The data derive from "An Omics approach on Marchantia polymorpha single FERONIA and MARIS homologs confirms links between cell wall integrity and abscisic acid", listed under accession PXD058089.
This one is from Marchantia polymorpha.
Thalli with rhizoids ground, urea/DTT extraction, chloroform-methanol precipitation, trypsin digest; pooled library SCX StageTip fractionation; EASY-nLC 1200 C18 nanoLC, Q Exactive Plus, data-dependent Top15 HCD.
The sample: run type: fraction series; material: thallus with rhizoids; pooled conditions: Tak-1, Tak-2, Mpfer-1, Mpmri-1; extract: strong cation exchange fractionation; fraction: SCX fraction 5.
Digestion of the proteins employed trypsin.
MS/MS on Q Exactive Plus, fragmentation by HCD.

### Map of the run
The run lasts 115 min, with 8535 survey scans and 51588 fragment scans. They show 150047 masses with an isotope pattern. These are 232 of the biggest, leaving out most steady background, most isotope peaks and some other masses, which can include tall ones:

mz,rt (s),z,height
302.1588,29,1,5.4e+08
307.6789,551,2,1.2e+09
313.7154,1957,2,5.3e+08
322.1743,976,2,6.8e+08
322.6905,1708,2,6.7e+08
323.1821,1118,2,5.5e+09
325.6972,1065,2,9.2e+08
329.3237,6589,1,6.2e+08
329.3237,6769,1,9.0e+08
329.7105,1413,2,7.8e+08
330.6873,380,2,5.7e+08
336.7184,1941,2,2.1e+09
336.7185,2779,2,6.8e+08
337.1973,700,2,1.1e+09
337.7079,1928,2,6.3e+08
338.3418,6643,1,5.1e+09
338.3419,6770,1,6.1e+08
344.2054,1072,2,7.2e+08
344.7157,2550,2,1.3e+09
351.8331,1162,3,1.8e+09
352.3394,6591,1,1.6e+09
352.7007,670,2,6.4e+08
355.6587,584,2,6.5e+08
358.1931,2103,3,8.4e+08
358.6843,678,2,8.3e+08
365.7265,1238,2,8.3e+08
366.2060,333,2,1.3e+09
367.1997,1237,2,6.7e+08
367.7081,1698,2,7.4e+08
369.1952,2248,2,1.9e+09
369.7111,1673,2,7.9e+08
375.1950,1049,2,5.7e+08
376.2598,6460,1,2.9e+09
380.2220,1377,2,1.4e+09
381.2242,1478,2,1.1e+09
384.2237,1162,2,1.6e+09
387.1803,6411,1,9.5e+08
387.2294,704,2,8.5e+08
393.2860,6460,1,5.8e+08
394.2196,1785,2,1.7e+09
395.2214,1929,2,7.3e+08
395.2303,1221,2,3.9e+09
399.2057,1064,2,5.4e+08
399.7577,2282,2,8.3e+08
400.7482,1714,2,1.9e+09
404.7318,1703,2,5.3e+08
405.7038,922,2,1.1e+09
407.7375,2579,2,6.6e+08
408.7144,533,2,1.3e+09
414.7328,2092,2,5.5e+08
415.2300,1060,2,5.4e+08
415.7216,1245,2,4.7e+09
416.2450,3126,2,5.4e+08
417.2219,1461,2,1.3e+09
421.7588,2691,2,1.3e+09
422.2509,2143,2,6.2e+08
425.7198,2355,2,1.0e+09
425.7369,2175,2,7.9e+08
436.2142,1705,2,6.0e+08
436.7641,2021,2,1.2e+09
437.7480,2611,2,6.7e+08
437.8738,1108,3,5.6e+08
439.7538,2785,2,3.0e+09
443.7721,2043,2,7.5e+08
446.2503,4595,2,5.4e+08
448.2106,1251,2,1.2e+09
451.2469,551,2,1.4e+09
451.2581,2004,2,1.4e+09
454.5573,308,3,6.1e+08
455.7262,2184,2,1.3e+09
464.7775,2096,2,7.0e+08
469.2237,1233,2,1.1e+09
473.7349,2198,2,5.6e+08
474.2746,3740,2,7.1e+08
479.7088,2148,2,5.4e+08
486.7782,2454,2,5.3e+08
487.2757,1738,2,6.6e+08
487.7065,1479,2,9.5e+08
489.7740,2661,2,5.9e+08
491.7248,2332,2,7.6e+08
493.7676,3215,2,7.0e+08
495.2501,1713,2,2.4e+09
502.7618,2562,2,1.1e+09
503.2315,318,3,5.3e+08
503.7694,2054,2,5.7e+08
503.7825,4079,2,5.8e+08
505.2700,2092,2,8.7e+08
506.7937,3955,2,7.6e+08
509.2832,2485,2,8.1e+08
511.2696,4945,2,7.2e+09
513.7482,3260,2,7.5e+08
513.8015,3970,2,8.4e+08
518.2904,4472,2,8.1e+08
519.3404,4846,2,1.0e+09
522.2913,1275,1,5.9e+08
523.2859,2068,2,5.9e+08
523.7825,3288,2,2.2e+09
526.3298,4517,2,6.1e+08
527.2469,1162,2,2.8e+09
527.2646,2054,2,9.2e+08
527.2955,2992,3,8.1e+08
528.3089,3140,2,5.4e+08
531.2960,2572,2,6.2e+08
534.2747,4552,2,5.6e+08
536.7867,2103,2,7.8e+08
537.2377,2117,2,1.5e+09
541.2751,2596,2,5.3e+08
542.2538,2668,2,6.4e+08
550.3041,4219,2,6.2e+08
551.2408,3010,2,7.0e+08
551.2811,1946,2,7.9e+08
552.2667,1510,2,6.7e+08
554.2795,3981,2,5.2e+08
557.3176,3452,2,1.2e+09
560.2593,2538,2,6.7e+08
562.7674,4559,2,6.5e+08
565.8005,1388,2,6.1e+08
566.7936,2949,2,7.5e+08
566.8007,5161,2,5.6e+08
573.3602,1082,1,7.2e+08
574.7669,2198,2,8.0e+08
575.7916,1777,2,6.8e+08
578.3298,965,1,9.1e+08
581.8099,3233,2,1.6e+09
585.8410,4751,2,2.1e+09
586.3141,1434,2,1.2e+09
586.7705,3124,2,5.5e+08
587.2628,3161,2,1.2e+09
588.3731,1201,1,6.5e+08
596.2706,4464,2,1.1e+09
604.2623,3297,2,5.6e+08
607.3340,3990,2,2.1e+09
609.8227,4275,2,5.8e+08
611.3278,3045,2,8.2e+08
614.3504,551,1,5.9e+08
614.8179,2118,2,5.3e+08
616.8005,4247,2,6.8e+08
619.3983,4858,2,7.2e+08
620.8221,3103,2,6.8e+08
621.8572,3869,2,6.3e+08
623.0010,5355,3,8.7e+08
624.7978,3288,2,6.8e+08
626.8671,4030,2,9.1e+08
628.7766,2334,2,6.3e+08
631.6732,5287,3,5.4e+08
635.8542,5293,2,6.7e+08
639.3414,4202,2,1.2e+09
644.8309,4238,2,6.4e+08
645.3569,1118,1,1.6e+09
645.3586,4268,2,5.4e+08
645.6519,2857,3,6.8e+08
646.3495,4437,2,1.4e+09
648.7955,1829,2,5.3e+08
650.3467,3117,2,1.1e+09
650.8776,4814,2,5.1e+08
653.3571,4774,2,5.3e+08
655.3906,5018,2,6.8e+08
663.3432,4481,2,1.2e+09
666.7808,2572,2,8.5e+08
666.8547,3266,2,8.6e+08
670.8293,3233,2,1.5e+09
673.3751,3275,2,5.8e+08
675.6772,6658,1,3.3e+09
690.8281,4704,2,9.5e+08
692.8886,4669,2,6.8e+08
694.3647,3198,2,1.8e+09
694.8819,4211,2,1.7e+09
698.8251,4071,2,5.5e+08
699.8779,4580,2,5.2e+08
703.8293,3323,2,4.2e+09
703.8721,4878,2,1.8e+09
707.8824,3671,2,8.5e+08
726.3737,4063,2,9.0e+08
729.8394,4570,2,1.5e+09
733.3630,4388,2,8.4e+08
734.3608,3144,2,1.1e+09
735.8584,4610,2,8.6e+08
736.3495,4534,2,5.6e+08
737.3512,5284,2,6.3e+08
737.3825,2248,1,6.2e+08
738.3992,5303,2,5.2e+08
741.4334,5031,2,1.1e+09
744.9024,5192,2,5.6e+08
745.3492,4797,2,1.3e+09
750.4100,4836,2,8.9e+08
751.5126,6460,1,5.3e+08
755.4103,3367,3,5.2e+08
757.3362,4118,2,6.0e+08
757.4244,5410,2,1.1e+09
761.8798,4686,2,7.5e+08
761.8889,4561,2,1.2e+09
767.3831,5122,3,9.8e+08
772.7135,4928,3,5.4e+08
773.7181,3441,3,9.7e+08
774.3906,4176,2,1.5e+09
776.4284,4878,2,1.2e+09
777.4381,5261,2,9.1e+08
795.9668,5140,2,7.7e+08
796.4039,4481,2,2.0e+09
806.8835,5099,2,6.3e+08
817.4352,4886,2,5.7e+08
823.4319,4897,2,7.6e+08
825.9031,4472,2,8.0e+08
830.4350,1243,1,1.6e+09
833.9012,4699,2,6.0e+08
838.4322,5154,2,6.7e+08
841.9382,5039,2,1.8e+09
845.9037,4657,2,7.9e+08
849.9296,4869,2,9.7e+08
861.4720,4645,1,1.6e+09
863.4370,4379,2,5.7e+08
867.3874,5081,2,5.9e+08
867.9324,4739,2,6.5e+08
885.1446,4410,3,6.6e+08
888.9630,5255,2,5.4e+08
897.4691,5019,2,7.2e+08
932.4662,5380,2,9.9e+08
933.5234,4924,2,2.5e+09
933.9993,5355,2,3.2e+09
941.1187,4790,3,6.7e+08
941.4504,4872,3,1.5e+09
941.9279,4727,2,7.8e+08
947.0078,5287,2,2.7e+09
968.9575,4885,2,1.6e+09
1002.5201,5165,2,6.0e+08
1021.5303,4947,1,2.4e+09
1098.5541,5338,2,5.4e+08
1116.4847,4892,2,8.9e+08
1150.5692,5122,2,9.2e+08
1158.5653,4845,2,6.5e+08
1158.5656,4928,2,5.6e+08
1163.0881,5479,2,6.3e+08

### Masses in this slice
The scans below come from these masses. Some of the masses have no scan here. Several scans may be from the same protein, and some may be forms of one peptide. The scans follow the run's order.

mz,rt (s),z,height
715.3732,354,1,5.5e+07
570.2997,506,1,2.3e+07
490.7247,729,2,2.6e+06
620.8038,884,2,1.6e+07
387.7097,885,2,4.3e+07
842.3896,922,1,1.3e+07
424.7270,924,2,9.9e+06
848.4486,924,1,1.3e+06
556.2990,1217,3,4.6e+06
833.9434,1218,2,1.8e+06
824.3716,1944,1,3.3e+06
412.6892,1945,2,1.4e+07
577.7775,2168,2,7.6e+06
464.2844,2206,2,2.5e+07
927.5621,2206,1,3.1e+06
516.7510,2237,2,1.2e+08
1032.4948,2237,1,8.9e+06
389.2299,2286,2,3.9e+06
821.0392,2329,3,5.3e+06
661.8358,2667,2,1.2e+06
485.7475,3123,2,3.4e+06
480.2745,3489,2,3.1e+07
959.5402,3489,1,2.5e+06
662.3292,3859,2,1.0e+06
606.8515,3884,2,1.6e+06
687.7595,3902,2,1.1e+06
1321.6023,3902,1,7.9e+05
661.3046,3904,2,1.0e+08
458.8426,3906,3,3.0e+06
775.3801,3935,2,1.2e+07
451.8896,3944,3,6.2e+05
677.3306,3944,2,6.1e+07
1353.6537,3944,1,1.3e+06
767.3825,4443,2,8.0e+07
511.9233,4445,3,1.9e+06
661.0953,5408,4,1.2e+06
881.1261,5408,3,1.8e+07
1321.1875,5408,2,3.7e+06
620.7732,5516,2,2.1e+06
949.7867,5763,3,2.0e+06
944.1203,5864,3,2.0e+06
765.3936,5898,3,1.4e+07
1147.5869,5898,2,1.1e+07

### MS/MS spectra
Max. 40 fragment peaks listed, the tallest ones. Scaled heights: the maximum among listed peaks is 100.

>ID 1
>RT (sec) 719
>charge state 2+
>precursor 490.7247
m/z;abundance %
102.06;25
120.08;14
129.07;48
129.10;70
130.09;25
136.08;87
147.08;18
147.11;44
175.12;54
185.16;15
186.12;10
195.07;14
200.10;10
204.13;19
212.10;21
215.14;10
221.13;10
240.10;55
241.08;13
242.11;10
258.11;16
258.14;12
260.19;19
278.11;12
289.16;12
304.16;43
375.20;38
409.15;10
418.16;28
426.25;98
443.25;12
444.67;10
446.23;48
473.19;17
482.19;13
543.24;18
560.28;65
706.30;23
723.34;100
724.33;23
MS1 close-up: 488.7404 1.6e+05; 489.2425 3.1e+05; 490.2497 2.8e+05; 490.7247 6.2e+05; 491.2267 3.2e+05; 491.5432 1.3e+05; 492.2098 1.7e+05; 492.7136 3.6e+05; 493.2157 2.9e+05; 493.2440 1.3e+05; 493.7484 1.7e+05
Peak assignments: y1+ +R = 175.12, y2+ +E = 304.16, y3+ +A = 375.20, y4+ +A = 446.23, y5+ +N = 560.28, y6+ +Y = 723.34, b2+ +EQ = 258.11, y5-NH3+ = 543.24, b2-H2O+ = 240.10, b2-NH3+ = 241.08, a1+ = 102.06, internal YN = 278.11, imm. Y = 136.08
Interpretation: EQYNAAER, 98%

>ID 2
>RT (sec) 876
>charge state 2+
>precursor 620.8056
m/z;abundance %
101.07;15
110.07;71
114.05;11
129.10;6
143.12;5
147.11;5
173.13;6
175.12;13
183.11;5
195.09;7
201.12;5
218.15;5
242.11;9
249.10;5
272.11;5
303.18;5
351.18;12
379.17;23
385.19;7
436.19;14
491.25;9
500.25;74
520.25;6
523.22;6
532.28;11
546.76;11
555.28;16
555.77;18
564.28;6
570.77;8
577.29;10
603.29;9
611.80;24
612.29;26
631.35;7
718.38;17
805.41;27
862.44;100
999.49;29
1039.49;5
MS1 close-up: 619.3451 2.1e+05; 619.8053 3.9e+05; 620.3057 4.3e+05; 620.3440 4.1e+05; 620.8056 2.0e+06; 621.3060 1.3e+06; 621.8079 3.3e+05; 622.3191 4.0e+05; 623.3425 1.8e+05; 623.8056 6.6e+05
Peak assignments: y1+ +R = 175.12, y2+ +Q = 303.18, y4+ +TQ = 532.28, y5+ +V = 631.35, y6+ +S = 718.38, y7+ +S = 805.41, y8+ +G = 862.44, y9+ +H = 999.49, y9++ = 500.25, y10++ +Q = 564.28, b1+ +(ac)-A = 114.05, b2+ +Q = 242.11, b3+ +H = 379.17, b4+ +G = 436.19, b5+ +S = 523.22, y9-H2O++ = 491.25, y10-H2O++ = 555.28, y10-NH3++ = 555.77, a3+ = 351.18, precursor-H2O++ = 611.80, precursor-NH3++ = 612.29, internal VT-CO = 173.13, internal VT-H2O = 183.11, internal HG = 195.09, internal VT = 201.12, imm. Q = 101.07, imm. H = 110.07
Interpretation: (ac)-AQHGSSVTQQR, 99%

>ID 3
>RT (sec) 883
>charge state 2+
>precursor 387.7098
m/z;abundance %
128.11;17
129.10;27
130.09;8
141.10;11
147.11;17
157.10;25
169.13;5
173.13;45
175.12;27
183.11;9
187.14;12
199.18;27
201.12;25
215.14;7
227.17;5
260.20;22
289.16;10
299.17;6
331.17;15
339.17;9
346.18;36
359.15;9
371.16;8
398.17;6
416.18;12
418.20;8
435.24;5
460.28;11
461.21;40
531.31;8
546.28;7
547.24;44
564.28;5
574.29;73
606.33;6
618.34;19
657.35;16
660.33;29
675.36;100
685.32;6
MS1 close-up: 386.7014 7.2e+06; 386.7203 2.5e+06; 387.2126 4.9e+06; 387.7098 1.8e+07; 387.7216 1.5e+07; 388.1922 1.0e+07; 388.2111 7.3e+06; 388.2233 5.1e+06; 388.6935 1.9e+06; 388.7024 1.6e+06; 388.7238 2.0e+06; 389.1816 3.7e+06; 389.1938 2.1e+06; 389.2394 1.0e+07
Peak assignments: y1+ +R = 175.12, y3+ +NG = 346.18, y4+ +D = 461.21, y5+ +L = 574.29, b2+ +VT = 201.12, b2-H2O+ = 183.11, a2+ = 173.13
Interpretation: VTLDNGR, 75%; alternatively other, 25%

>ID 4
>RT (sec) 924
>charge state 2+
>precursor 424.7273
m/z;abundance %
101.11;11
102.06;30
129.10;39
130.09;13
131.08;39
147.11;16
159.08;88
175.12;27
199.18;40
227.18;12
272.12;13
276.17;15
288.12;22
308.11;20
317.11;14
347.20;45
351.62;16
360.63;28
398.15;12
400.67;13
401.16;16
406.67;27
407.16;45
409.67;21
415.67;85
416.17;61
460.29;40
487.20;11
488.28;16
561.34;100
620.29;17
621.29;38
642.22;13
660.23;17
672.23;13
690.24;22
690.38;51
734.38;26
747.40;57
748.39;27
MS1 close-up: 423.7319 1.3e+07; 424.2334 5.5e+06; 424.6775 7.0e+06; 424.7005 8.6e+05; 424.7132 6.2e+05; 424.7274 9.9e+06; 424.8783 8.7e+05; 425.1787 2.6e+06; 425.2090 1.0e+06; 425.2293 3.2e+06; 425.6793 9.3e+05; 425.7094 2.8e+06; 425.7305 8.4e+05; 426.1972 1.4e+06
Peak assignments: y1+ +R = 175.12, y2+ +T = 276.17, y3+ +A = 347.20, y4+ +L = 460.29, y5+ +T = 561.34, y6+ +E = 690.38, y7+ +G = 747.40, b2+ +TG = 159.08, b3+ +E = 288.12, a2+ = 131.08, imm. E = 102.06
Interpretation: TGETLATR, 99%

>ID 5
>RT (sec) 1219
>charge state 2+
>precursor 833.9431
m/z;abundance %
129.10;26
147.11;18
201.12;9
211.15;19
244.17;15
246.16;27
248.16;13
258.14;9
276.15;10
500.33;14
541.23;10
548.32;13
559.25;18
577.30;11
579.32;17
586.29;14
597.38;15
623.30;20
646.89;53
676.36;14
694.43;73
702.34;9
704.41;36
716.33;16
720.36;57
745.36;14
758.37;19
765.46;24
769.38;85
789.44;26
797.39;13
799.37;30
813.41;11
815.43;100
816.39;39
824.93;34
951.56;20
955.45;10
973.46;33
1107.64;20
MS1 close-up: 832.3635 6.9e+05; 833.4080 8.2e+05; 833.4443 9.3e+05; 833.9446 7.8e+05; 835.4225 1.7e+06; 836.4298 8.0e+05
Peak assignments: y1+ +K = 147.11, y4+ +PQK = 500.33, y5+ +P = 597.38, y6+ +P = 694.43, y7+ +A = 765.46, y9+ +SV = 951.56, y11+ +GV = 1107.64, y13++ +GK = 646.89, y14++ +N(deam) = 704.41, b8+ = 716.33, b11+ +SVA = 973.46, y1-H2O+ = 129.10, b11-H2O+ = 955.45, precursor-H2O++ = 824.93, internal SVA = 258.14, internal PPPQK = 548.32
Interpretation: SGDN(deam)GKGVSVAPPPQKK, 98%

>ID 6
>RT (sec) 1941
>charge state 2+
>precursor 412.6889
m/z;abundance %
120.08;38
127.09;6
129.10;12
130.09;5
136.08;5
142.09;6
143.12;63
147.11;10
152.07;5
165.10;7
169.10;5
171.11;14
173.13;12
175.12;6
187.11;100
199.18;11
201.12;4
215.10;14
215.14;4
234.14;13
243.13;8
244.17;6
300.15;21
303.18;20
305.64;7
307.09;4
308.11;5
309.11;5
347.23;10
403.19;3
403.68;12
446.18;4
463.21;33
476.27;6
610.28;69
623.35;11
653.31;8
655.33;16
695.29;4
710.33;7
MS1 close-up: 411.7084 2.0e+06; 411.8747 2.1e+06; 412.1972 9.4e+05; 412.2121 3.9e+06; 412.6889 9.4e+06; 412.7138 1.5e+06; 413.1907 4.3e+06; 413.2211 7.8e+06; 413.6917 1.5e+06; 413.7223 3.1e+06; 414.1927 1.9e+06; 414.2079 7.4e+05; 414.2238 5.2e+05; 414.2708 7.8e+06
Peak assignments: y1+ +R = 175.12, y3+ +AG = 303.18, y4+ +C(cam) = 463.21, y5+ +F = 610.28, y5++ = 305.64, b2+ +DV = 215.10, y4-NH3+ = 446.18, a2+ = 187.11, precursor-H2O++ = 403.68, internal FC(cam) = 308.11, imm. F = 120.08
Interpretation: DVFC(cam)AGR, 98%

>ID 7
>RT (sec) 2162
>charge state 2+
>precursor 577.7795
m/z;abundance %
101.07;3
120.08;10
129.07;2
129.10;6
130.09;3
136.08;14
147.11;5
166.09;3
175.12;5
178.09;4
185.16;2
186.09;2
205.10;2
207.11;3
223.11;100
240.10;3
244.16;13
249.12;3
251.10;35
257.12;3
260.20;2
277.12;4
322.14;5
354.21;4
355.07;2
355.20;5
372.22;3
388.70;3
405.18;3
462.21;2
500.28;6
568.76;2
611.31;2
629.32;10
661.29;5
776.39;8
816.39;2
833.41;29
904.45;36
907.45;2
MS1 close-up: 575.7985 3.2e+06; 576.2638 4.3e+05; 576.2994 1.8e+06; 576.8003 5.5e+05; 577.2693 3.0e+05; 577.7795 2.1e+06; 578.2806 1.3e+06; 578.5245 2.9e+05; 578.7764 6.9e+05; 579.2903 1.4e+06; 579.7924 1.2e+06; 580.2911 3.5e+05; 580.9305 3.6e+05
Peak assignments: y1+ +K = 147.11, y2+ +P = 244.16, y3+ +Q = 372.22, y4+ +Q = 500.28, y5+ +E = 629.32, y6+ +F = 776.39, y6++ = 388.70, y7+ +G = 833.41, y8+ +A = 904.45, b2+ +SY = 251.10, b3+ +A = 322.14, y1-H2O+ = 129.10, y1-NH3+ = 130.09, y3-H2O+ = 354.21, y3-NH3+ = 355.20, y5-H2O+ = 611.31, y7-NH3+ = 816.39, a2+ = 223.11, internal AG = 129.07, internal GF = 205.10, internal FE-CO = 249.12, internal QQ = 257.12, internal FE = 277.12, internal FEQ = 405.18, imm. Q = 101.07, imm. F = 120.08, imm. Y = 136.08
Interpretation: SYAGFEQQPK, 99%

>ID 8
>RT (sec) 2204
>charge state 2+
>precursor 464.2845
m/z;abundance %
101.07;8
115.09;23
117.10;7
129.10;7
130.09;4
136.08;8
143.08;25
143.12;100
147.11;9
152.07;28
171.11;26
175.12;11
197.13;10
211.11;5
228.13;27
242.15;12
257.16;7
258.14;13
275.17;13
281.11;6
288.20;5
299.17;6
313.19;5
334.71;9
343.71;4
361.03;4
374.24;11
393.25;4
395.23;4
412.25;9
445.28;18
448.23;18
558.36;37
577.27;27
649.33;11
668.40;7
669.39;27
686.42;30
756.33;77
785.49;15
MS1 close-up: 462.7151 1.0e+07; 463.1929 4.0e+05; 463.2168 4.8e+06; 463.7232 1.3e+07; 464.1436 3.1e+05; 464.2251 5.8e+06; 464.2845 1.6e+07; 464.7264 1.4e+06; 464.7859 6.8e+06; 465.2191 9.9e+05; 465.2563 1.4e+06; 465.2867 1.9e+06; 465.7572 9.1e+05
Peak assignments: y1+ +K = 147.11, y2+ +Q = 275.17, y3+ +V = 374.24, y4+ +A = 445.28, y5+ +L = 558.36, y6+ +Q = 686.42, y6++ = 343.71, y7+ +V = 785.49, y7++ = 393.25, b2+ +AA = 143.08, b3+ +V = 242.15, y1-H2O+ = 129.10, y1-NH3+ = 130.09, y2-H2O+ = 257.16, y2-NH3+ = 258.14, y6-NH3+ = 669.39, a2+ = 115.09, internal AVQ = 299.17, internal QLA = 313.19, internal AVQL = 412.25, imm. Q = 101.07
Interpretation: AAVQLAVQK, 99%

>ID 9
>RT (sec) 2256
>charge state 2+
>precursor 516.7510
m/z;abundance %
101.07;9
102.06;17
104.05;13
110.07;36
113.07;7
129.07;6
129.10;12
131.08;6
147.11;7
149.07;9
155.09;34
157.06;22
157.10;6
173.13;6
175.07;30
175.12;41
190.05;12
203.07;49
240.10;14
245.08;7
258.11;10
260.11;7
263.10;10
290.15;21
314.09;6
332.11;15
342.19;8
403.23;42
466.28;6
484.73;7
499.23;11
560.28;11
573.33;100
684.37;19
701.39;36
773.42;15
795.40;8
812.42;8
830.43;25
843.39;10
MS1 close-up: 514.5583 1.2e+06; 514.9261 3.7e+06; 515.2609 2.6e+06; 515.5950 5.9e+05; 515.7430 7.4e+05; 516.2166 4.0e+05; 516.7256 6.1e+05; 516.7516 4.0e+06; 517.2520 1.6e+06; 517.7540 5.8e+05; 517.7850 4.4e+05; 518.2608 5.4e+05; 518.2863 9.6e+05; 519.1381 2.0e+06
Peak assignments: y1+ +R = 175.12, y2+ +D = 290.15, y3+ +L = 403.23, y5+ +GL = 573.33, y6+ +Q = 701.39, y7+ +E = 830.43, b2+ +SD = 203.07, b3+ +E = 332.11, y6-NH3+ = 684.37, y6-H2O++ = 342.19, y7-H2O+ = 812.42, b3-H2O+ = 314.09, a2+ = 175.07, internal EQ-H2O = 240.10, internal DE = 245.08, internal EQ = 258.11, imm. Q = 101.07, imm. E = 102.06
Interpretation: SDEQGLLDR, 99%

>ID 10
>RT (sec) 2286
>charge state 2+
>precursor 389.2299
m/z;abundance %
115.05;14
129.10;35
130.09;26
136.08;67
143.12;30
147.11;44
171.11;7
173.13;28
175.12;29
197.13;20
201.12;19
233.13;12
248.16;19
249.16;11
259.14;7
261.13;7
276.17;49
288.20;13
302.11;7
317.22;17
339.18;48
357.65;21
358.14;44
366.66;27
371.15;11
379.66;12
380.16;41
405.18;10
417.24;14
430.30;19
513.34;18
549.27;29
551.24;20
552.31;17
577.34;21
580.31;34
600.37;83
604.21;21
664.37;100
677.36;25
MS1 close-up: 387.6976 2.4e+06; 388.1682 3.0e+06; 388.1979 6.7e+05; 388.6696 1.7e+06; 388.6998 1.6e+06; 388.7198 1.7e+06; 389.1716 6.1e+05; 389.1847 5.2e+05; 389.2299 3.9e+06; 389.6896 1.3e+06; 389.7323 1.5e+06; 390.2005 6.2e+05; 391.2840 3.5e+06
Peak assignments: y1+ +K = 147.11, y3+ +GI = 317.22, y4+ +L = 430.30, y5+ +M(ox) = 577.34, y6+ +S = 664.37, b2+ +LS = 201.12, y1-H2O+ = 129.10, y1-NH3+ = 130.09, y5-CH4SO+ = 513.34, y6-CH4SO+ = 600.37, a2+ = 173.13, internal SM(ox)LG = 405.18
Interpretation: LSM(ox)LGIK, 75%; alternatively LSM(ox)LGLK, 20%
These differ only by I and L, which have the same mass.

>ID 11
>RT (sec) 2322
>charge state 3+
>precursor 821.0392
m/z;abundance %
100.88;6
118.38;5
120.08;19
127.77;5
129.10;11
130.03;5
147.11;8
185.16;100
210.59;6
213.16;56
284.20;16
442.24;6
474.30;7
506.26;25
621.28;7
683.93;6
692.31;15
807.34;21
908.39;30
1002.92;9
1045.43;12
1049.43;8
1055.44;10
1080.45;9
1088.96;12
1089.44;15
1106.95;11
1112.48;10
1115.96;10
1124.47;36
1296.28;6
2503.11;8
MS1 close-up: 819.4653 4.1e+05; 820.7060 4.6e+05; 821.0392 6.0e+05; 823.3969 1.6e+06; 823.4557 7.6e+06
Peak assignments: nothing assigned
Interpretation: unidentified

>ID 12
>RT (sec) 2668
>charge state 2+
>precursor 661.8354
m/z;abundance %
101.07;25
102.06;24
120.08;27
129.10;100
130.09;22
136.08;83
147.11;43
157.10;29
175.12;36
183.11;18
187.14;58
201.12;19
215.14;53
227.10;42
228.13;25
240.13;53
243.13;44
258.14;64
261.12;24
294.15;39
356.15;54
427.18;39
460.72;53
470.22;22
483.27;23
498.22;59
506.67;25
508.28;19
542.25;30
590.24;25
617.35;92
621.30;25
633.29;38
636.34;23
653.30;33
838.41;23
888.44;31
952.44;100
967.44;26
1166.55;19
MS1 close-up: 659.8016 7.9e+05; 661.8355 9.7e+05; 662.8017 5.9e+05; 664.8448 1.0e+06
Peak assignments: y1+ +K = 147.11, y2+ +M(ox) = 294.15, y4+ +TI = 508.28, y6+ +GA = 636.34, y9+ +SND = 952.44, b2+ +GV = 157.10, b3+ +T = 258.14, y1-NH3+ = 130.09, y9-CH4SO+ = 888.44, b3-H2O+ = 240.13, a2+ = 129.10
Interpretation: GVTISNDGATIM(ox)K, 99%

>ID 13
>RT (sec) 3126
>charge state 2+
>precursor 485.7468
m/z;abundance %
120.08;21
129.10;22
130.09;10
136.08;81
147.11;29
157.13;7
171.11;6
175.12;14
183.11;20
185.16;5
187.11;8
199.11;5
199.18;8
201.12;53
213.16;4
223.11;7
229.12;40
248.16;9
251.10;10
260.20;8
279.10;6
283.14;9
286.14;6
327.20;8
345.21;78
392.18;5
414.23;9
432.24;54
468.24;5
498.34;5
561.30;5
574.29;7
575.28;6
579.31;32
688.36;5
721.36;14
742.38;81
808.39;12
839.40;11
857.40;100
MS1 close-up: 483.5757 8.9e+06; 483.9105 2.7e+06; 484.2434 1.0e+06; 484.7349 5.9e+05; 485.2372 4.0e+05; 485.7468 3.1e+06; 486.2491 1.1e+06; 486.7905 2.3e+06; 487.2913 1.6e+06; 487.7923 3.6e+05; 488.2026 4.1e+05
Peak assignments: y1+ +K = 147.11, y2+ +T = 248.16, y3+ +P = 345.21, y4+ +S = 432.24, y5+ +F = 579.31, y6+ +Y = 742.38, y7+ +D = 857.40, b2+ +ID = 229.12, b3+ +Y = 392.18, y1-H2O+ = 129.10, y1-NH3+ = 130.09, y3-H2O+ = 327.20, y4-H2O+ = 414.23, y5-H2O+ = 561.30, y7-H2O+ = 839.40, a2+ = 201.12, internal PT-CO = 171.11, internal PT = 199.11, internal DY-CO = 251.10, internal DY = 279.10, internal SPT = 286.14, imm. F = 120.08, imm. Y = 136.08
Interpretation: IDYFSPTK, 99%

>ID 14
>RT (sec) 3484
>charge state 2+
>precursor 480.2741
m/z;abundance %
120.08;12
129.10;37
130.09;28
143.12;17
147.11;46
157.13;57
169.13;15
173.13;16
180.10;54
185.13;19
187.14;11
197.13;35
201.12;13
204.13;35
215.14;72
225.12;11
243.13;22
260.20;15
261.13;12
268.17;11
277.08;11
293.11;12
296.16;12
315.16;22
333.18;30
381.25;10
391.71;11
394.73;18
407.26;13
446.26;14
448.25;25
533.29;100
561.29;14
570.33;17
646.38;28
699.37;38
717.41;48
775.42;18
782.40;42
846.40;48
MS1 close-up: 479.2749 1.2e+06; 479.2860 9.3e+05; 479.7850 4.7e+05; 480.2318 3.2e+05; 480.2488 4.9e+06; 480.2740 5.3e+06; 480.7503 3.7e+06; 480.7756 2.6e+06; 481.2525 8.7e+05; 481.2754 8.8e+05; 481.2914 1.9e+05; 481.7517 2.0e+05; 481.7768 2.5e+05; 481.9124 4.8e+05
Peak assignments: y1+ +K = 147.11, y2+ +G = 204.13, y3+ +E = 333.18, y4+ +I = 446.26, y5+ +S = 533.29, y6+ +I = 646.38, y7+ +A = 717.41, b2+ +EL = 243.13, y1-H2O+ = 129.10, y1-NH3+ = 130.09, y3-H2O+ = 315.16, b2-H2O+ = 225.12, b3-H2O+ = 296.16, a2+ = 215.14, internal LA-CO = 157.13, internal IS-CO = 173.13, internal LA = 185.13, internal IS = 201.12
Interpretation: ELAISIEGK, 99%
Probably mixed in: IM(ox)EYFIK [z=2] - y2+ = 260.20, b2+ = 261.13, y3+ = 407.26, y4+ = 570.33, y5+ = 699.37, y6+ = 846.40

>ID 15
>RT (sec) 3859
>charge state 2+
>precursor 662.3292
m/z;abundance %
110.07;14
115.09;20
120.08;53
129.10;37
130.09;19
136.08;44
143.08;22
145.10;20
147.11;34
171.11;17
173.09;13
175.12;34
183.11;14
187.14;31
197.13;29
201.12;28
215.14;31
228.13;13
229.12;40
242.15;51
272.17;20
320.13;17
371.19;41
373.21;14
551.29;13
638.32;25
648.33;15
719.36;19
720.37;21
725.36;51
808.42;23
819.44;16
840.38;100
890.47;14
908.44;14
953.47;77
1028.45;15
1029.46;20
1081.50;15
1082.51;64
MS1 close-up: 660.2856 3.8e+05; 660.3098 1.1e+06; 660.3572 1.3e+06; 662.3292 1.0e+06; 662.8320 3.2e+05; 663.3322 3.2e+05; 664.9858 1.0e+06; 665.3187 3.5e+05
Peak assignments: y1+ +R = 175.12, y5+ = 551.29, y6+ +S = 638.32, y7+ +S = 725.36, y8+ +D = 840.38, y9+ +I = 953.47, y10+ +E = 1082.51, b2+ +AA = 143.08, b3+ +V = 242.15, b4+ +E = 371.19, a2+ = 115.09, internal AV = 171.11, internal VE-CO = 201.12, internal VE = 229.12, imm. F = 120.08
Interpretation: AAVEIDSSAFSAR, 99%

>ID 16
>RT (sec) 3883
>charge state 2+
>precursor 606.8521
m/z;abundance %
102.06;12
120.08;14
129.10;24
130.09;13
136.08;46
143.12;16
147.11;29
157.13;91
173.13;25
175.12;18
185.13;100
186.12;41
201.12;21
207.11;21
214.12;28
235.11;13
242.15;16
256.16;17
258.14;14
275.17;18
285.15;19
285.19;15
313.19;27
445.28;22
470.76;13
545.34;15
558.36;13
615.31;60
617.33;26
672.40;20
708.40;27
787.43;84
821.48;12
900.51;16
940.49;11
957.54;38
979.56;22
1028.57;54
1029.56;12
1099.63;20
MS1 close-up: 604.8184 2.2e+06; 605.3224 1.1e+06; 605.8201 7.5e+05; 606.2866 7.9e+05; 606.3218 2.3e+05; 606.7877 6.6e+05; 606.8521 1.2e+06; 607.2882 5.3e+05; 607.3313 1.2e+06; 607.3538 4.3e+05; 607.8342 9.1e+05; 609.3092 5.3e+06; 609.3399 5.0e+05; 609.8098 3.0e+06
Peak assignments: nothing assigned
Interpretation: no confident match

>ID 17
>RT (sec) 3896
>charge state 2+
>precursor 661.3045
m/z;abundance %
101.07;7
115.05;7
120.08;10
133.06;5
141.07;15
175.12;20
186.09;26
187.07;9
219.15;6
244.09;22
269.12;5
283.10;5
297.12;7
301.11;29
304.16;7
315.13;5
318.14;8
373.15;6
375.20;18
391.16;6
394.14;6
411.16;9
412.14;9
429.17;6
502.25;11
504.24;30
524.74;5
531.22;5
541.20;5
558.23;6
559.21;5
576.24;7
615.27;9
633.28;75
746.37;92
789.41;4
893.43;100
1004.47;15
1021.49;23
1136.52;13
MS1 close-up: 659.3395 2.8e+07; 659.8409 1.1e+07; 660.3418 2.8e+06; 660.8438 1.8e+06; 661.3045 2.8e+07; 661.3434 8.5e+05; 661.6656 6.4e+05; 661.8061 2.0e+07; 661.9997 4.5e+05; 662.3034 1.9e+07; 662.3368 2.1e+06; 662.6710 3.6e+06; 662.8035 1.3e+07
Peak assignments: y1+ +R = 175.12, y2+ +E = 304.16, y3+ +A = 375.20, y4+ +E = 504.24, y5+ +E = 633.28, y6+ +I = 746.37, y7+ +F = 893.43, y8+ +Q = 1021.49, y9+ +D = 1136.52, b2+ +GG = 115.05, b3+ +A = 186.09, b4+ +D = 301.11, b5+ +Q = 429.17, b6+ +F = 576.24, y5-H2O+ = 615.27, y8-NH3+ = 1004.47, y8-H2O++ = 502.25, b4-H2O+ = 283.10, b5-H2O+ = 411.16, b5-NH3+ = 412.14, b6-H2O+ = 558.23, b6-NH3+ = 559.21, internal AD = 187.07, internal DQ = 244.09, internal ADQ = 315.13, internal DQF = 391.16, imm. Q = 101.07, imm. F = 120.08
Interpretation: GGADQFIEEAER, 99%

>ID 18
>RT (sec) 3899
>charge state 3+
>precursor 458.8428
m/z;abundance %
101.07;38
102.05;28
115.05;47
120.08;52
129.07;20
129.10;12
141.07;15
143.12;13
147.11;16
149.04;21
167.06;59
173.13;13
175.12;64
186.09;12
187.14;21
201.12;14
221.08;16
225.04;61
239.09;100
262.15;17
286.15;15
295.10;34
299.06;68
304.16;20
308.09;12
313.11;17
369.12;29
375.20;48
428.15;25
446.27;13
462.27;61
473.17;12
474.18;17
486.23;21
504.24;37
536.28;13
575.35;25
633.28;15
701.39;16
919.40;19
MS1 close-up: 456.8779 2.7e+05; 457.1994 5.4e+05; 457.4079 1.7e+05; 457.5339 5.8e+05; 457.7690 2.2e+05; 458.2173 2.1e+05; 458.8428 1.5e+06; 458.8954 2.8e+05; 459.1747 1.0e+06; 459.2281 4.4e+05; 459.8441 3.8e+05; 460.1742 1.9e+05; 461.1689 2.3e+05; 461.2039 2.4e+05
Compared with scan 17, this peptide measures about 52.91 Da heavier. Shared peaks include that scan's b2+, b3+, y1+, y2+, y3+ and y4+.
Peak assignments: y1+ +R = 175.12, y2+ +E = 304.16, y3+ +A = 375.20, y4+ +E = 504.24, b2+ +GG = 115.05, b3+ +A = 186.09, y2-H2O+ = 286.15, y4-H2O+ = 486.23, imm. Q = 101.07, imm. E = 102.05, imm. F = 120.08
Interpretation: GGADQFIEEAER, carrying an iron(III) ion in place of three protons (+52.911 Da) at an undetermined site, 90%

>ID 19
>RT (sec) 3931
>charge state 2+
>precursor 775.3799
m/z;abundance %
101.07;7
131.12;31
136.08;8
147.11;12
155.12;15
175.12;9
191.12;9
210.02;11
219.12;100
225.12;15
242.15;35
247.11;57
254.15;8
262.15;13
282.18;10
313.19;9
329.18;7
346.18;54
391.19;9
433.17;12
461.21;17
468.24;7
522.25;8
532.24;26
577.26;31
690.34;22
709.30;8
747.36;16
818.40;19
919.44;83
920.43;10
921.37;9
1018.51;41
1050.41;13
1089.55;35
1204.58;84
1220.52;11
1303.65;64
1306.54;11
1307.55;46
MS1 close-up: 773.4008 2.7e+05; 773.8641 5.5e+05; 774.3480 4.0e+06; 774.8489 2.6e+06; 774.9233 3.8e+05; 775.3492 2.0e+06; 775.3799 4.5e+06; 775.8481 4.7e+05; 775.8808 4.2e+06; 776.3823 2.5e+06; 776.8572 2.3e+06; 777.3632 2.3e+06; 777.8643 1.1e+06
Peak assignments: y1+ +R = 175.12, y2+ +S = 262.15, y3+ +E = 391.19, y5+ +GE = 577.26, y6+ +L = 690.34, y7+ +Q = 818.40, y8+ +T = 919.44, y9+ +V = 1018.51, y10+ +A = 1089.55, y11+ +D = 1204.58, y12+ +V = 1303.65, b2+ +M(ox)V = 247.11, b3+ +V = 346.18, b4+ +D = 461.21, b5+ +A = 532.24, b3-CH4SO+ = 282.18, b5-CH4SO+ = 468.24, a2+ = 219.12, internal QL = 242.15, internal VTQ = 329.18, imm. Q = 101.07
Interpretation: M(ox)VVDAVTQLGEESR, 99%

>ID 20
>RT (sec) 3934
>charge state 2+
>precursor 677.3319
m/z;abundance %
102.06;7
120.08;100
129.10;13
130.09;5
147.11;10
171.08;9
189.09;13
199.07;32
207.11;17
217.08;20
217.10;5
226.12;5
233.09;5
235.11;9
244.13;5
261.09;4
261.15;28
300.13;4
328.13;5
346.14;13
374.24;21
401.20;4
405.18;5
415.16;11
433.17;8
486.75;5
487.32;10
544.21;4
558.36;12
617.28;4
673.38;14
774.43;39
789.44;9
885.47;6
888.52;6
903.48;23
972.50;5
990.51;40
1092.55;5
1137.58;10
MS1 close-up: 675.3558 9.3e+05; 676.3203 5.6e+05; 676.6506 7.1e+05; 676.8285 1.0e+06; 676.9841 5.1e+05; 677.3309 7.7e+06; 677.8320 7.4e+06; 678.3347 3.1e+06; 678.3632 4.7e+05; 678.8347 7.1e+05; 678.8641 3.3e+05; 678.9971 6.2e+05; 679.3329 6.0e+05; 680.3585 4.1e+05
Peak assignments: y1+ +K = 147.11, y2+ +N = 261.15, y3+ +L = 374.24, y4+ +L = 487.32, y5+ +A = 558.36, y6+ +D = 673.38, y7+ +T = 774.43, y8+ +E = 903.48, y9+ +S = 990.51, y10+ +F = 1137.58, b2+ +ES = 217.08, y1-H2O+ = 129.10, y1-NH3+ = 130.09, y2-NH3+ = 244.13, y8-H2O+ = 885.47, y9-H2O+ = 972.50, y9-H2O++ = 486.75, b2-H2O+ = 199.07, b3-H2O+ = 346.14, b4-H2O+ = 433.17, a1+ = 102.06, a2+ = 189.09, internal SF-CO = 207.11, internal SF-H2O = 217.10, internal SF = 235.11, internal TDAL = 401.20, imm. F = 120.08
Interpretation: ESFSETDALLNK, 99%

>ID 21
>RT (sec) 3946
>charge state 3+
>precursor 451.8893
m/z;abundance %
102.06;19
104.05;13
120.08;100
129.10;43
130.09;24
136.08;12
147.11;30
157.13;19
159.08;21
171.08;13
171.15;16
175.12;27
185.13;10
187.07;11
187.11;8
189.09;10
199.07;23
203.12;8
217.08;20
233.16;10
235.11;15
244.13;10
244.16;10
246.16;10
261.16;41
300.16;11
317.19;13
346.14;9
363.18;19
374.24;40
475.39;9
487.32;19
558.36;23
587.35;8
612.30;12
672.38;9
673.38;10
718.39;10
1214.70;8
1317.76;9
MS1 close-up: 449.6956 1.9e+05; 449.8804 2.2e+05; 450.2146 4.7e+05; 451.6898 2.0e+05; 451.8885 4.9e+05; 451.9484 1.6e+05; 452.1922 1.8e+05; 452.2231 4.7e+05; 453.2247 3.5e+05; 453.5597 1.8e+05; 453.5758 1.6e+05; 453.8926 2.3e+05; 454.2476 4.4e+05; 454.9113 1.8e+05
Same neutral mass as scan 20, at another charge and at about the same time. Recurring here: scan 20's b2+, y1+, y2+, y3+, y4+, y5+ and y6+.
Peak assignments: y1+ +K = 147.11, y2+ +N = 261.16, y3+ +L = 374.24, y4+ +L = 487.32, y4++ = 244.16, y5+ +A = 558.36, y6+ +D = 673.38, b2+ +ES = 217.08, y1-H2O+ = 129.10, y1-NH3+ = 130.09, y2-NH3+ = 244.13, b2-H2O+ = 199.07, b3-H2O+ = 346.14, a1+ = 102.06, a2+ = 189.09, internal AL-CO = 157.13, internal DA-CO = 159.08, internal AL = 185.13, internal DA = 187.07, internal SF = 235.11, internal DAL = 300.16, imm. F = 120.08
Interpretation: ESFSETDALLNK, 99%

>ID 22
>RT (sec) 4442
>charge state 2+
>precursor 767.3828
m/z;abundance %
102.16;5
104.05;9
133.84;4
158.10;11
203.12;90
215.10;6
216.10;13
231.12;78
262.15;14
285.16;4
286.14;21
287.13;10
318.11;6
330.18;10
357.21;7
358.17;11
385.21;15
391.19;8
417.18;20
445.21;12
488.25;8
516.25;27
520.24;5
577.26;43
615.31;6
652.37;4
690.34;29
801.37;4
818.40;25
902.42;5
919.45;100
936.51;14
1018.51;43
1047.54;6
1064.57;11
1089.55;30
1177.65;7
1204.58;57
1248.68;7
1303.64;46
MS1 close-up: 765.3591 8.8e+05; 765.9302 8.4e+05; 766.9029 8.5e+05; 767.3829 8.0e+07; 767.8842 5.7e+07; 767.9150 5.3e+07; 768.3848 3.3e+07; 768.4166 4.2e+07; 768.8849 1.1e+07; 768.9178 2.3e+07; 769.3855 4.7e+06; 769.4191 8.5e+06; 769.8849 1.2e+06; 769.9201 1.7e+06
Relative to scan 19, this peptide measures about 15.99 Da lighter. The peaks in common include scan 19's y5+, y6+, y7+, y8+, y9+, y10+, y11+ and y12+. Shifted by that mass: that scan's b2+ to 231.12, b3+ to 330.18, b4+ to 445.21, b5+ to 516.25.
Peak assignments: y2+ +SR = 262.15, y3+ +E = 391.19, y4+ +E = 520.24, y5+ +G = 577.26, y6+ +L = 690.34, y7+ +Q = 818.40, y8+ +T = 919.45, y9+ +V = 1018.51, y10+ +A = 1089.55, y11+ +D = 1204.58, y12+ +V = 1303.64, b2+ +MV = 231.12, b3+ +V = 330.18, b4+ +D = 445.21, b5+ +A = 516.25, b6+ +V = 615.31, y7-NH3+ = 801.37, y8-NH3+ = 902.42, a2+ = 203.12, a5+ = 488.25, internal VD = 215.10, internal VDA = 286.14, internal VVDA = 385.21, imm. M = 104.05
Interpretation: MVVDAVTQLGEESR, 99%
Probably mixed in: NTAALQGNITFSVAK [z=2] - b2+ = 216.10, b3+ = 287.13, b4+ = 358.17, y6+ = 652.37, y9+ = 936.51, y10+ = 1064.57, y11+ = 1177.65

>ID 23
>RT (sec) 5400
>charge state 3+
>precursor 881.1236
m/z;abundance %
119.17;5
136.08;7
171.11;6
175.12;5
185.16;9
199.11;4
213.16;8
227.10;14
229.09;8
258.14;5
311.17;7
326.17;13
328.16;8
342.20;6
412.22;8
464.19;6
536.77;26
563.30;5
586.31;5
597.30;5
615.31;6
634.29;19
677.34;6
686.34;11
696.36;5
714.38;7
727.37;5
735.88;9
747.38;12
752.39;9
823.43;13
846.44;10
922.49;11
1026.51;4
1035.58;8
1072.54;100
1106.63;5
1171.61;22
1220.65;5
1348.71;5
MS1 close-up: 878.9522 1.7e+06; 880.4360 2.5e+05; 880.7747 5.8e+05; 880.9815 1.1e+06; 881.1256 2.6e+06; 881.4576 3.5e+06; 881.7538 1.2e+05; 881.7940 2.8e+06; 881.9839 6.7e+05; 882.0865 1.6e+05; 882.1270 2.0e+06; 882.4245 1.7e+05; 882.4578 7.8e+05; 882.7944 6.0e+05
Peak assignments: y1+ +R = 175.12, y3+ +C(cam)E = 464.19, y5+ +GI = 634.29, y6+ +L = 747.38, y7+ +V = 846.44, y9+ +PE = 1072.54, y9++ = 536.77, y10+ +V = 1171.61, y10++ = 586.31, b2+ +VA = 171.11, b3+ +S = 258.14, b8+ = 615.31, b9+ +V = 714.38, b4-H2O+ = 311.17, b5-H2O+ = 412.22, b8-H2O+ = 597.30, b9-H2O+ = 696.36, b12-H2O+ = 1026.51, internal PE-CO = 199.11, internal PE = 227.10, internal NN = 229.09, internal VPE = 326.17, internal VNN = 328.16
Interpretation: VASATGGAVQTTVNNVVPEVLGIC(cam)ER, 90%
Probably mixed in: VIEAGANALVAGSAVYGAK [z=2] - b2+ = 213.16, b3+ = 342.20, y8+ = 752.39, y9+ = 823.43, y10+ = 922.49, y11+ = 1035.58, y13+ = 1220.65, y15+ = 1348.71

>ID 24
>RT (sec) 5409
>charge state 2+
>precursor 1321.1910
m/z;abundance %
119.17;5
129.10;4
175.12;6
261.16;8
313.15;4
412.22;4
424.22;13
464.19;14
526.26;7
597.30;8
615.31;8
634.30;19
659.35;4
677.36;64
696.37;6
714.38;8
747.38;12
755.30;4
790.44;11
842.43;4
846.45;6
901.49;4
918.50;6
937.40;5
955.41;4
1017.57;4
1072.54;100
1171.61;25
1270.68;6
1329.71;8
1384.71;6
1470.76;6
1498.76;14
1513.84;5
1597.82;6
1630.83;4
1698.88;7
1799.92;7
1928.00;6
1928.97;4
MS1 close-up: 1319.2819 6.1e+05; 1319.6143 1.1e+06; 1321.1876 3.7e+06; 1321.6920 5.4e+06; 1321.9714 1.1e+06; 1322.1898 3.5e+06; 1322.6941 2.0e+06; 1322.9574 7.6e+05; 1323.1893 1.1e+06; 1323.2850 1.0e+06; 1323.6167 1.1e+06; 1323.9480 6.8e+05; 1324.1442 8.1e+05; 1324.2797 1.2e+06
The same neutral mass as scan 23, in a different charge state and at about the same time. Recurring here: scan 23's b9+, y1+, y3+, y5+, y6+, y7+, y9+ and y10+.
Peak assignments: y1+ +R = 175.12, y3+ +C(cam)E = 464.19, y5+ +GI = 634.30, y6+ +L = 747.38, y7+ +V = 846.45, y9+ +PE = 1072.54, y10+ +V = 1171.61, y11+ +V = 1270.68, y12+ +N = 1384.71, y13+ +N = 1498.76, y14+ +V = 1597.82, y15+ +T = 1698.88, y16+ +T = 1799.92, y17+ +Q = 1928.00, b8+ = 615.31, b9+ +V = 714.38, b10+ +Q = 842.43, b16+ = 1470.76, b5-H2O+ = 412.22, b7-H2O+ = 526.26, b8-H2O+ = 597.30, b9-H2O+ = 696.37
Interpretation: VASATGGAVQTTVNNVVPEVLGIC(cam)ER, 99%

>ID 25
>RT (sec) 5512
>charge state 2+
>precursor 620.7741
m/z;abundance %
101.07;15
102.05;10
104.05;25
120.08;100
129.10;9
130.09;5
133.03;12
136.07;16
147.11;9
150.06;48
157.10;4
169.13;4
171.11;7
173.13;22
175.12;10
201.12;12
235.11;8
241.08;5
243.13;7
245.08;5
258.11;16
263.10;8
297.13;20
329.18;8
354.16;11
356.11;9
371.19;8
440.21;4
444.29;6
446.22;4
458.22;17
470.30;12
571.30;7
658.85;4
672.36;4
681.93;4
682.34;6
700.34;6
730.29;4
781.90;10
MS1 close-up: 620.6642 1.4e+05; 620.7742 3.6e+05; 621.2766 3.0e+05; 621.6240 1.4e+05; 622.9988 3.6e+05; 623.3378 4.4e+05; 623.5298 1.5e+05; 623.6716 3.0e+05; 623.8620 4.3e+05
Peak assignments: y1+ +M = 150.06, y2+ +F = 297.13, b2+ +SL = 201.12, b3+ +Q = 329.18, b4+ +E = 458.22, b5+ +L = 571.30, b6+ +E = 700.34, b4-H2O+ = 440.21, b6-H2O+ = 682.34, a2+ = 173.13, internal DF-CO = 235.11, internal EL = 243.13, internal ED = 245.08, internal QE = 258.11, internal DF = 263.10, internal LQE = 371.19, imm. Q = 101.07, imm. E = 102.05, imm. M = 104.05, imm. F = 120.08
Interpretation: SLQELEEDFM, 99%

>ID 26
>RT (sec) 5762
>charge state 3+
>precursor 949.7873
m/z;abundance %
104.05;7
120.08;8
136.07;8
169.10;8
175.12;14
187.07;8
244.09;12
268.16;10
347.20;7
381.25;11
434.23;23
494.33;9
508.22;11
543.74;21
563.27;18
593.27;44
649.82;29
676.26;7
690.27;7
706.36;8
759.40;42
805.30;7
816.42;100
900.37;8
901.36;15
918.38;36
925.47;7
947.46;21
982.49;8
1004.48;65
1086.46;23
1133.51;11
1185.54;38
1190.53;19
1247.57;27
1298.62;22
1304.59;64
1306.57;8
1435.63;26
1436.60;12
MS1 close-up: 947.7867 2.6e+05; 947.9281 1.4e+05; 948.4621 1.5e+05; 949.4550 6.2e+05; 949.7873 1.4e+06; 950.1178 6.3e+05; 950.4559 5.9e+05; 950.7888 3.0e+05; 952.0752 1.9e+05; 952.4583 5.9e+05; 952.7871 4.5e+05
Peak assignments: y1+ +R = 175.12, y3+ +TA = 347.20, y4+ +S = 434.23, y5+ +E = 563.27, y7+ +PV = 759.40, y8+ +G = 816.42, y9+ +M = 947.46, y10+ +G = 1004.48, y11+ +E = 1133.51, y12+ +G = 1190.53, y13+ +G = 1247.57, y14+ +G = 1304.59, y15+ +M = 1435.63, b6+ = 676.26, b7+ +E = 805.30, b8+ +L = 918.38, b10+ +PA = 1086.46, b11+ +V = 1185.54, b12+ +L = 1298.62, b8-H2O+ = 900.37, b8-NH3+ = 901.36, internal PA = 169.10, internal GE = 187.07, internal NE = 244.09, internal PAV = 268.16, internal LPAV = 381.25, internal PAVLL = 494.33, imm. M = 104.05
Interpretation: DLGM(ox)NEELPAVLLMGGGEGMGPVESTAR at M+1, 99%

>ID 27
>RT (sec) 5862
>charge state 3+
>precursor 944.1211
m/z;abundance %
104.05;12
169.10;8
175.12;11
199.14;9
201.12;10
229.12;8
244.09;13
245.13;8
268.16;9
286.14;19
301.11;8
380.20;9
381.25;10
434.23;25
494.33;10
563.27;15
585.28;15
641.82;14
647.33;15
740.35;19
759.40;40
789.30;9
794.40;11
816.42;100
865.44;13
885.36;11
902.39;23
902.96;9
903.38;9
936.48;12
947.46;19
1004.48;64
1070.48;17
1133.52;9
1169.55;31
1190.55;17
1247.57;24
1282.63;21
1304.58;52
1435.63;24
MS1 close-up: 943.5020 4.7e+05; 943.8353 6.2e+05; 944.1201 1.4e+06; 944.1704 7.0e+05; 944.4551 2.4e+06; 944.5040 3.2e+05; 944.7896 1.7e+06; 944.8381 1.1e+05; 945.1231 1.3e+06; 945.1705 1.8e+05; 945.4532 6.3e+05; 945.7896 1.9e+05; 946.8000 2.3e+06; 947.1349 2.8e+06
Peak assignments: y1+ +R = 175.12, y4+ +STA = 434.23, y5+ +E = 563.27, y7+ +PV = 759.40, y7++ = 380.20, y8+ +G = 816.42, y9+ +M = 947.46, y10+ +G = 1004.48, y11+ +E = 1133.52, y12+ +G = 1190.55, y13+ +G = 1247.57, y14+ +G = 1304.58, y15+ +M = 1435.63, b2+ +DL = 229.12, b3+ +G = 286.14, b7+ = 789.30, b8+ +L = 902.39, b10+ +PA = 1070.48, b11+ +V = 1169.55, b12+ +L = 1282.63, b8-NH3+ = 885.36, a2+ = 201.12, internal PA = 169.10, internal NE = 244.09, internal PAV = 268.16, internal GGGE = 301.11, internal LPAV = 381.25, internal PAVLL = 494.33, imm. M = 104.05
Interpretation: DLGMNEELPAVLLMGGGEGMGPVESTAR, 99%

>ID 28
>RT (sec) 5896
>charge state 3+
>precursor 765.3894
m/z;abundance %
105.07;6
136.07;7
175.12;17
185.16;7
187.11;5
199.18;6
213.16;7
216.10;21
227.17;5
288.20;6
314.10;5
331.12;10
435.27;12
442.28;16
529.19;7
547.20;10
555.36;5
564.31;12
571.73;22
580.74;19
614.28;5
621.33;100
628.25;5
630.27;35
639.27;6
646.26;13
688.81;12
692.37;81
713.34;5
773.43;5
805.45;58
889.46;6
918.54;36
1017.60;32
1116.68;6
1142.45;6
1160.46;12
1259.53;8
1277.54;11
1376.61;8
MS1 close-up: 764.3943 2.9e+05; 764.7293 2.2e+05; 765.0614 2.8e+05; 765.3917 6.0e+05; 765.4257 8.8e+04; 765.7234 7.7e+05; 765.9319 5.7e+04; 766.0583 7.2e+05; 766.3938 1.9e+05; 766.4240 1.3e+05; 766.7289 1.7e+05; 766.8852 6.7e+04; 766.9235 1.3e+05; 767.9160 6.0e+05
Peak assignments: y1+ +R = 175.12, y2+ +L = 288.20, y3+ +F = 435.27, y4+ +E = 564.31, y5+ +G = 621.33, y6+ +A = 692.37, y7+ +L = 805.45, y8+ +L = 918.54, y9+ +V = 1017.60, y10+ +V = 1116.68, b2+ +SQ = 216.10, b3+ +D = 331.12, b5+ +SE = 547.20, b6+ +V = 646.26, b13+ = 1277.54, b14+ +V = 1376.61, b3-NH3+ = 314.10, b5-H2O+ = 529.19, b12-H2O+ = 1160.46, b13-H2O+ = 1259.53, internal VL-CO = 185.16, internal LL-CO = 199.18, internal VL = 213.16, internal LL = 227.17
Interpretation: SQDSEVGDGTTTVVLLAGEFLR, 99%

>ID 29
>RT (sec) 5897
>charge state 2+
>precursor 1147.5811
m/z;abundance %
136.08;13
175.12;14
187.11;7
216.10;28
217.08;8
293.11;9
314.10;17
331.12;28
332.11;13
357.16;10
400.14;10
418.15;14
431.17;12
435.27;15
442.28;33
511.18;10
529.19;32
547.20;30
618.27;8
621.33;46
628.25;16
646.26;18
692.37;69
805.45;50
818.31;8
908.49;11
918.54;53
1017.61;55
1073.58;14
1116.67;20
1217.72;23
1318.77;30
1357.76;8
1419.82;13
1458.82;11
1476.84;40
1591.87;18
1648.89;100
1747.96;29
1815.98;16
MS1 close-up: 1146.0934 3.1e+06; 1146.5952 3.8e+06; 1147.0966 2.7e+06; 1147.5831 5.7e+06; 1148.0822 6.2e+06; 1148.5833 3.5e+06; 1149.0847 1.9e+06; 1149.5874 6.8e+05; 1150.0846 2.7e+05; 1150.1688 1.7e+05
Same neutral mass as scan 28, at another charge and at about the same time. The peaks in common include that scan's y1+, y3+, y5+, y6+, y7+, y8+, y9+ and y10+.
Peak assignments: y1+ +R = 175.12, y3+ +FL = 435.27, y5+ +GE = 621.33, y6+ +A = 692.37, y7+ +L = 805.45, y8+ +L = 918.54, y9+ +V = 1017.61, y10+ +V = 1116.67, y11+ +T = 1217.72, y12+ +T = 1318.77, y13+ +T = 1419.82, y14+ +G = 1476.84, y15+ +D = 1591.87, y16+ +G = 1648.89, y17+ +V = 1747.96, b2+ +SQ = 216.10, b3+ +D = 331.12, b4+ +S = 418.15, b5+ +E = 547.20, b6+ +V = 646.26, b8+ +GD = 818.31, y14-H2O+ = 1458.82, b3-NH3+ = 314.10, b4-H2O+ = 400.14, b5-H2O+ = 529.19, a6+ = 618.27, internal SE = 217.08, internal DSE = 332.11, internal DSEV = 431.17
Interpretation: SQDSEVGDGTTTVVLLAGEFLR, 99%

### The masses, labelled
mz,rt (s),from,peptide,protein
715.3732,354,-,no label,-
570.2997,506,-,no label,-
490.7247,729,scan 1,EQYNAAER,NFACT RNA-binding domain-containing protein (A0A2R6X1K4)
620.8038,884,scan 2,(ac)-AQHGSSVTQQR,Essential protein Yae1 N-terminal domain-containing protein (A0A176W8T1)
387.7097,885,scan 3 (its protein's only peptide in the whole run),VTLDNGR (uncertain),"Expansin (A0AAF6AT75), if the peptide is right (rests on one peptide)"
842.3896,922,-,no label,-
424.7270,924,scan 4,TGETLATR,monogalactosyldiacylglycerol synthase (A0A176VXL3)
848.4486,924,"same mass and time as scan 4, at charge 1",TGETLATR,monogalactosyldiacylglycerol synthase (A0A176VXL3)
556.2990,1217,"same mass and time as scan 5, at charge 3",SGDN(deam)GKGVSVAPPPQKK,Uncharacterized protein (A0A176W6X8)
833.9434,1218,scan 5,SGDN(deam)GKGVSVAPPPQKK,Uncharacterized protein (A0A176W6X8)
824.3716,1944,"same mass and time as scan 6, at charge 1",DVFC(cam)AGR,T-complex protein 1 subunit eta (A0A176WS04)
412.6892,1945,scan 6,DVFC(cam)AGR,T-complex protein 1 subunit eta (A0A176WS04)
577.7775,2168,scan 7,SYAGFEQQPK,T-complex protein 1 subunit eta (A0A176WS04)
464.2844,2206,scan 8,AAVQLAVQK,T-complex protein 1 subunit eta (A0A176WS04)
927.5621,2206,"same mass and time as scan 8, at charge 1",AAVQLAVQK,T-complex protein 1 subunit eta (A0A176WS04)
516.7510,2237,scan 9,SDEQGLLDR,Uncharacterized protein (A0A176W6X8)
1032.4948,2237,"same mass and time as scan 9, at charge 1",SDEQGLLDR,Uncharacterized protein (A0A176W6X8)
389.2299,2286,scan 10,LSM(ox)LGIK (I or L uncertain),T-complex protein 1 subunit eta (A0A176WS04)
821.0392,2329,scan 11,no label,-
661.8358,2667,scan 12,GVTISNDGATIM(ox)K,T-complex protein 1 subunit eta (A0A176WS04)
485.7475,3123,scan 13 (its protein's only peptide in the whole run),IDYFSPTK,RPS1 (rests on one peptide)
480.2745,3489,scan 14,ELAISIEGK,T-complex protein 1 subunit eta (A0A176WS04)
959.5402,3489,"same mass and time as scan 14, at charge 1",ELAISIEGK,T-complex protein 1 subunit eta (A0A176WS04)
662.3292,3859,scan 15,AAVEIDSSAFSAR,Essential protein Yae1 N-terminal domain-containing protein (A0A176W8T1)
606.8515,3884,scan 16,no label,-
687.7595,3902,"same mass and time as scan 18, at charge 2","GGADQFIEEAER, carrying an iron(III) ion in place of three protons (+52.911 Da) at an undetermined site",T-complex protein 1 subunit eta (A0A176WS04)
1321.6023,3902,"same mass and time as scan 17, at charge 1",GGADQFIEEAER,T-complex protein 1 subunit eta (A0A176WS04)
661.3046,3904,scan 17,GGADQFIEEAER,T-complex protein 1 subunit eta (A0A176WS04)
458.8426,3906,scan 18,GGADQFIEEAER + an iron(III) ion in place of three protons (+52.911 Da) (site open),T-complex protein 1 subunit eta (A0A176WS04)
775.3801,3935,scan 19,M(ox)VVDAVTQLGEESR,T-complex protein 1 subunit eta (A0A176WS04)
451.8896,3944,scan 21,ESFSETDALLNK,Uncharacterized protein (A0A176W6X8)
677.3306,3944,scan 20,ESFSETDALLNK,Uncharacterized protein (A0A176W6X8)
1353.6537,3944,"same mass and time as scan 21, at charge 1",ESFSETDALLNK,Uncharacterized protein (A0A176W6X8)
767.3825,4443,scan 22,MVVDAVTQLGEESR,T-complex protein 1 subunit eta (A0A176WS04)
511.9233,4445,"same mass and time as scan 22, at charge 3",MVVDAVTQLGEESR,T-complex protein 1 subunit eta (A0A176WS04)
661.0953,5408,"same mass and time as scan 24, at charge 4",VASATGGAVQTTVNNVVPEVLGIC(cam)ER,T-complex protein 1 subunit eta (A0A176WS04)
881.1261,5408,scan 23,VASATGGAVQTTVNNVVPEVLGIC(cam)ER,T-complex protein 1 subunit eta (A0A176WS04)
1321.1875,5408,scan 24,VASATGGAVQTTVNNVVPEVLGIC(cam)ER,T-complex protein 1 subunit eta (A0A176WS04)
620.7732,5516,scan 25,SLQELEEDFM,NFACT RNA-binding domain-containing protein (A0A2R6X1K4)
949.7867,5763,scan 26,DLGM(ox)NEELPAVLLMGGGEGMGPVESTAR at M+1,monogalactosyldiacylglycerol synthase (A0A176VXL3)
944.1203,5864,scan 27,DLGMNEELPAVLLMGGGEGMGPVESTAR,monogalactosyldiacylglycerol synthase (A0A176VXL3)
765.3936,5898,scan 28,SQDSEVGDGTTTVVLLAGEFLR,T-complex protein 1 subunit eta (A0A176WS04)
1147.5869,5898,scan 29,SQDSEVGDGTTTVVLLAGEFLR,T-complex protein 1 subunit eta (A0A176WS04)

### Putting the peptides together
- Scans 1 and 25: 2 peptides of NFACT RNA-binding domain-containing protein (MARPO_0042s0036, A0A2R6X1K4). These scans cover residues 148-155 and 206-215 of its 215 residues.
- Scans 2 and 15: 2 peptides of Essential protein Yae1 N-terminal domain-containing protein (AXG93_2175s1600, A0A176W8T1). These scans cover residues 71-83 and 137-147 of its 274 residues.
- Scans 4, 26 and 27: 2 peptides of monogalactosyldiacylglycerol synthase (AXG93_3217s1070, A0A176VXL3). These scans cover residues 372-399 and 554-561 of its 566 residues.
- Scans 5, 9, 20 and 21: 3 peptides of Uncharacterized protein (AXG93_2255s1120, A0A176W6X8). These scans cover residues 73-81 and 89-117 of its 124 residues.
- Scans 6, 7, 8, 10, 12, 14, 17, 18, 19, 22, 23, 24, 28 and 29: 10 peptides of T-complex protein 1 subunit eta (AXG93_4259s1110, A0A176WS04). These scans cover residues 126-138, 156-177, 198-206, 209-217, 249-269, 292-301, 378-384, 393-418 and 447-458 of its 710 residues.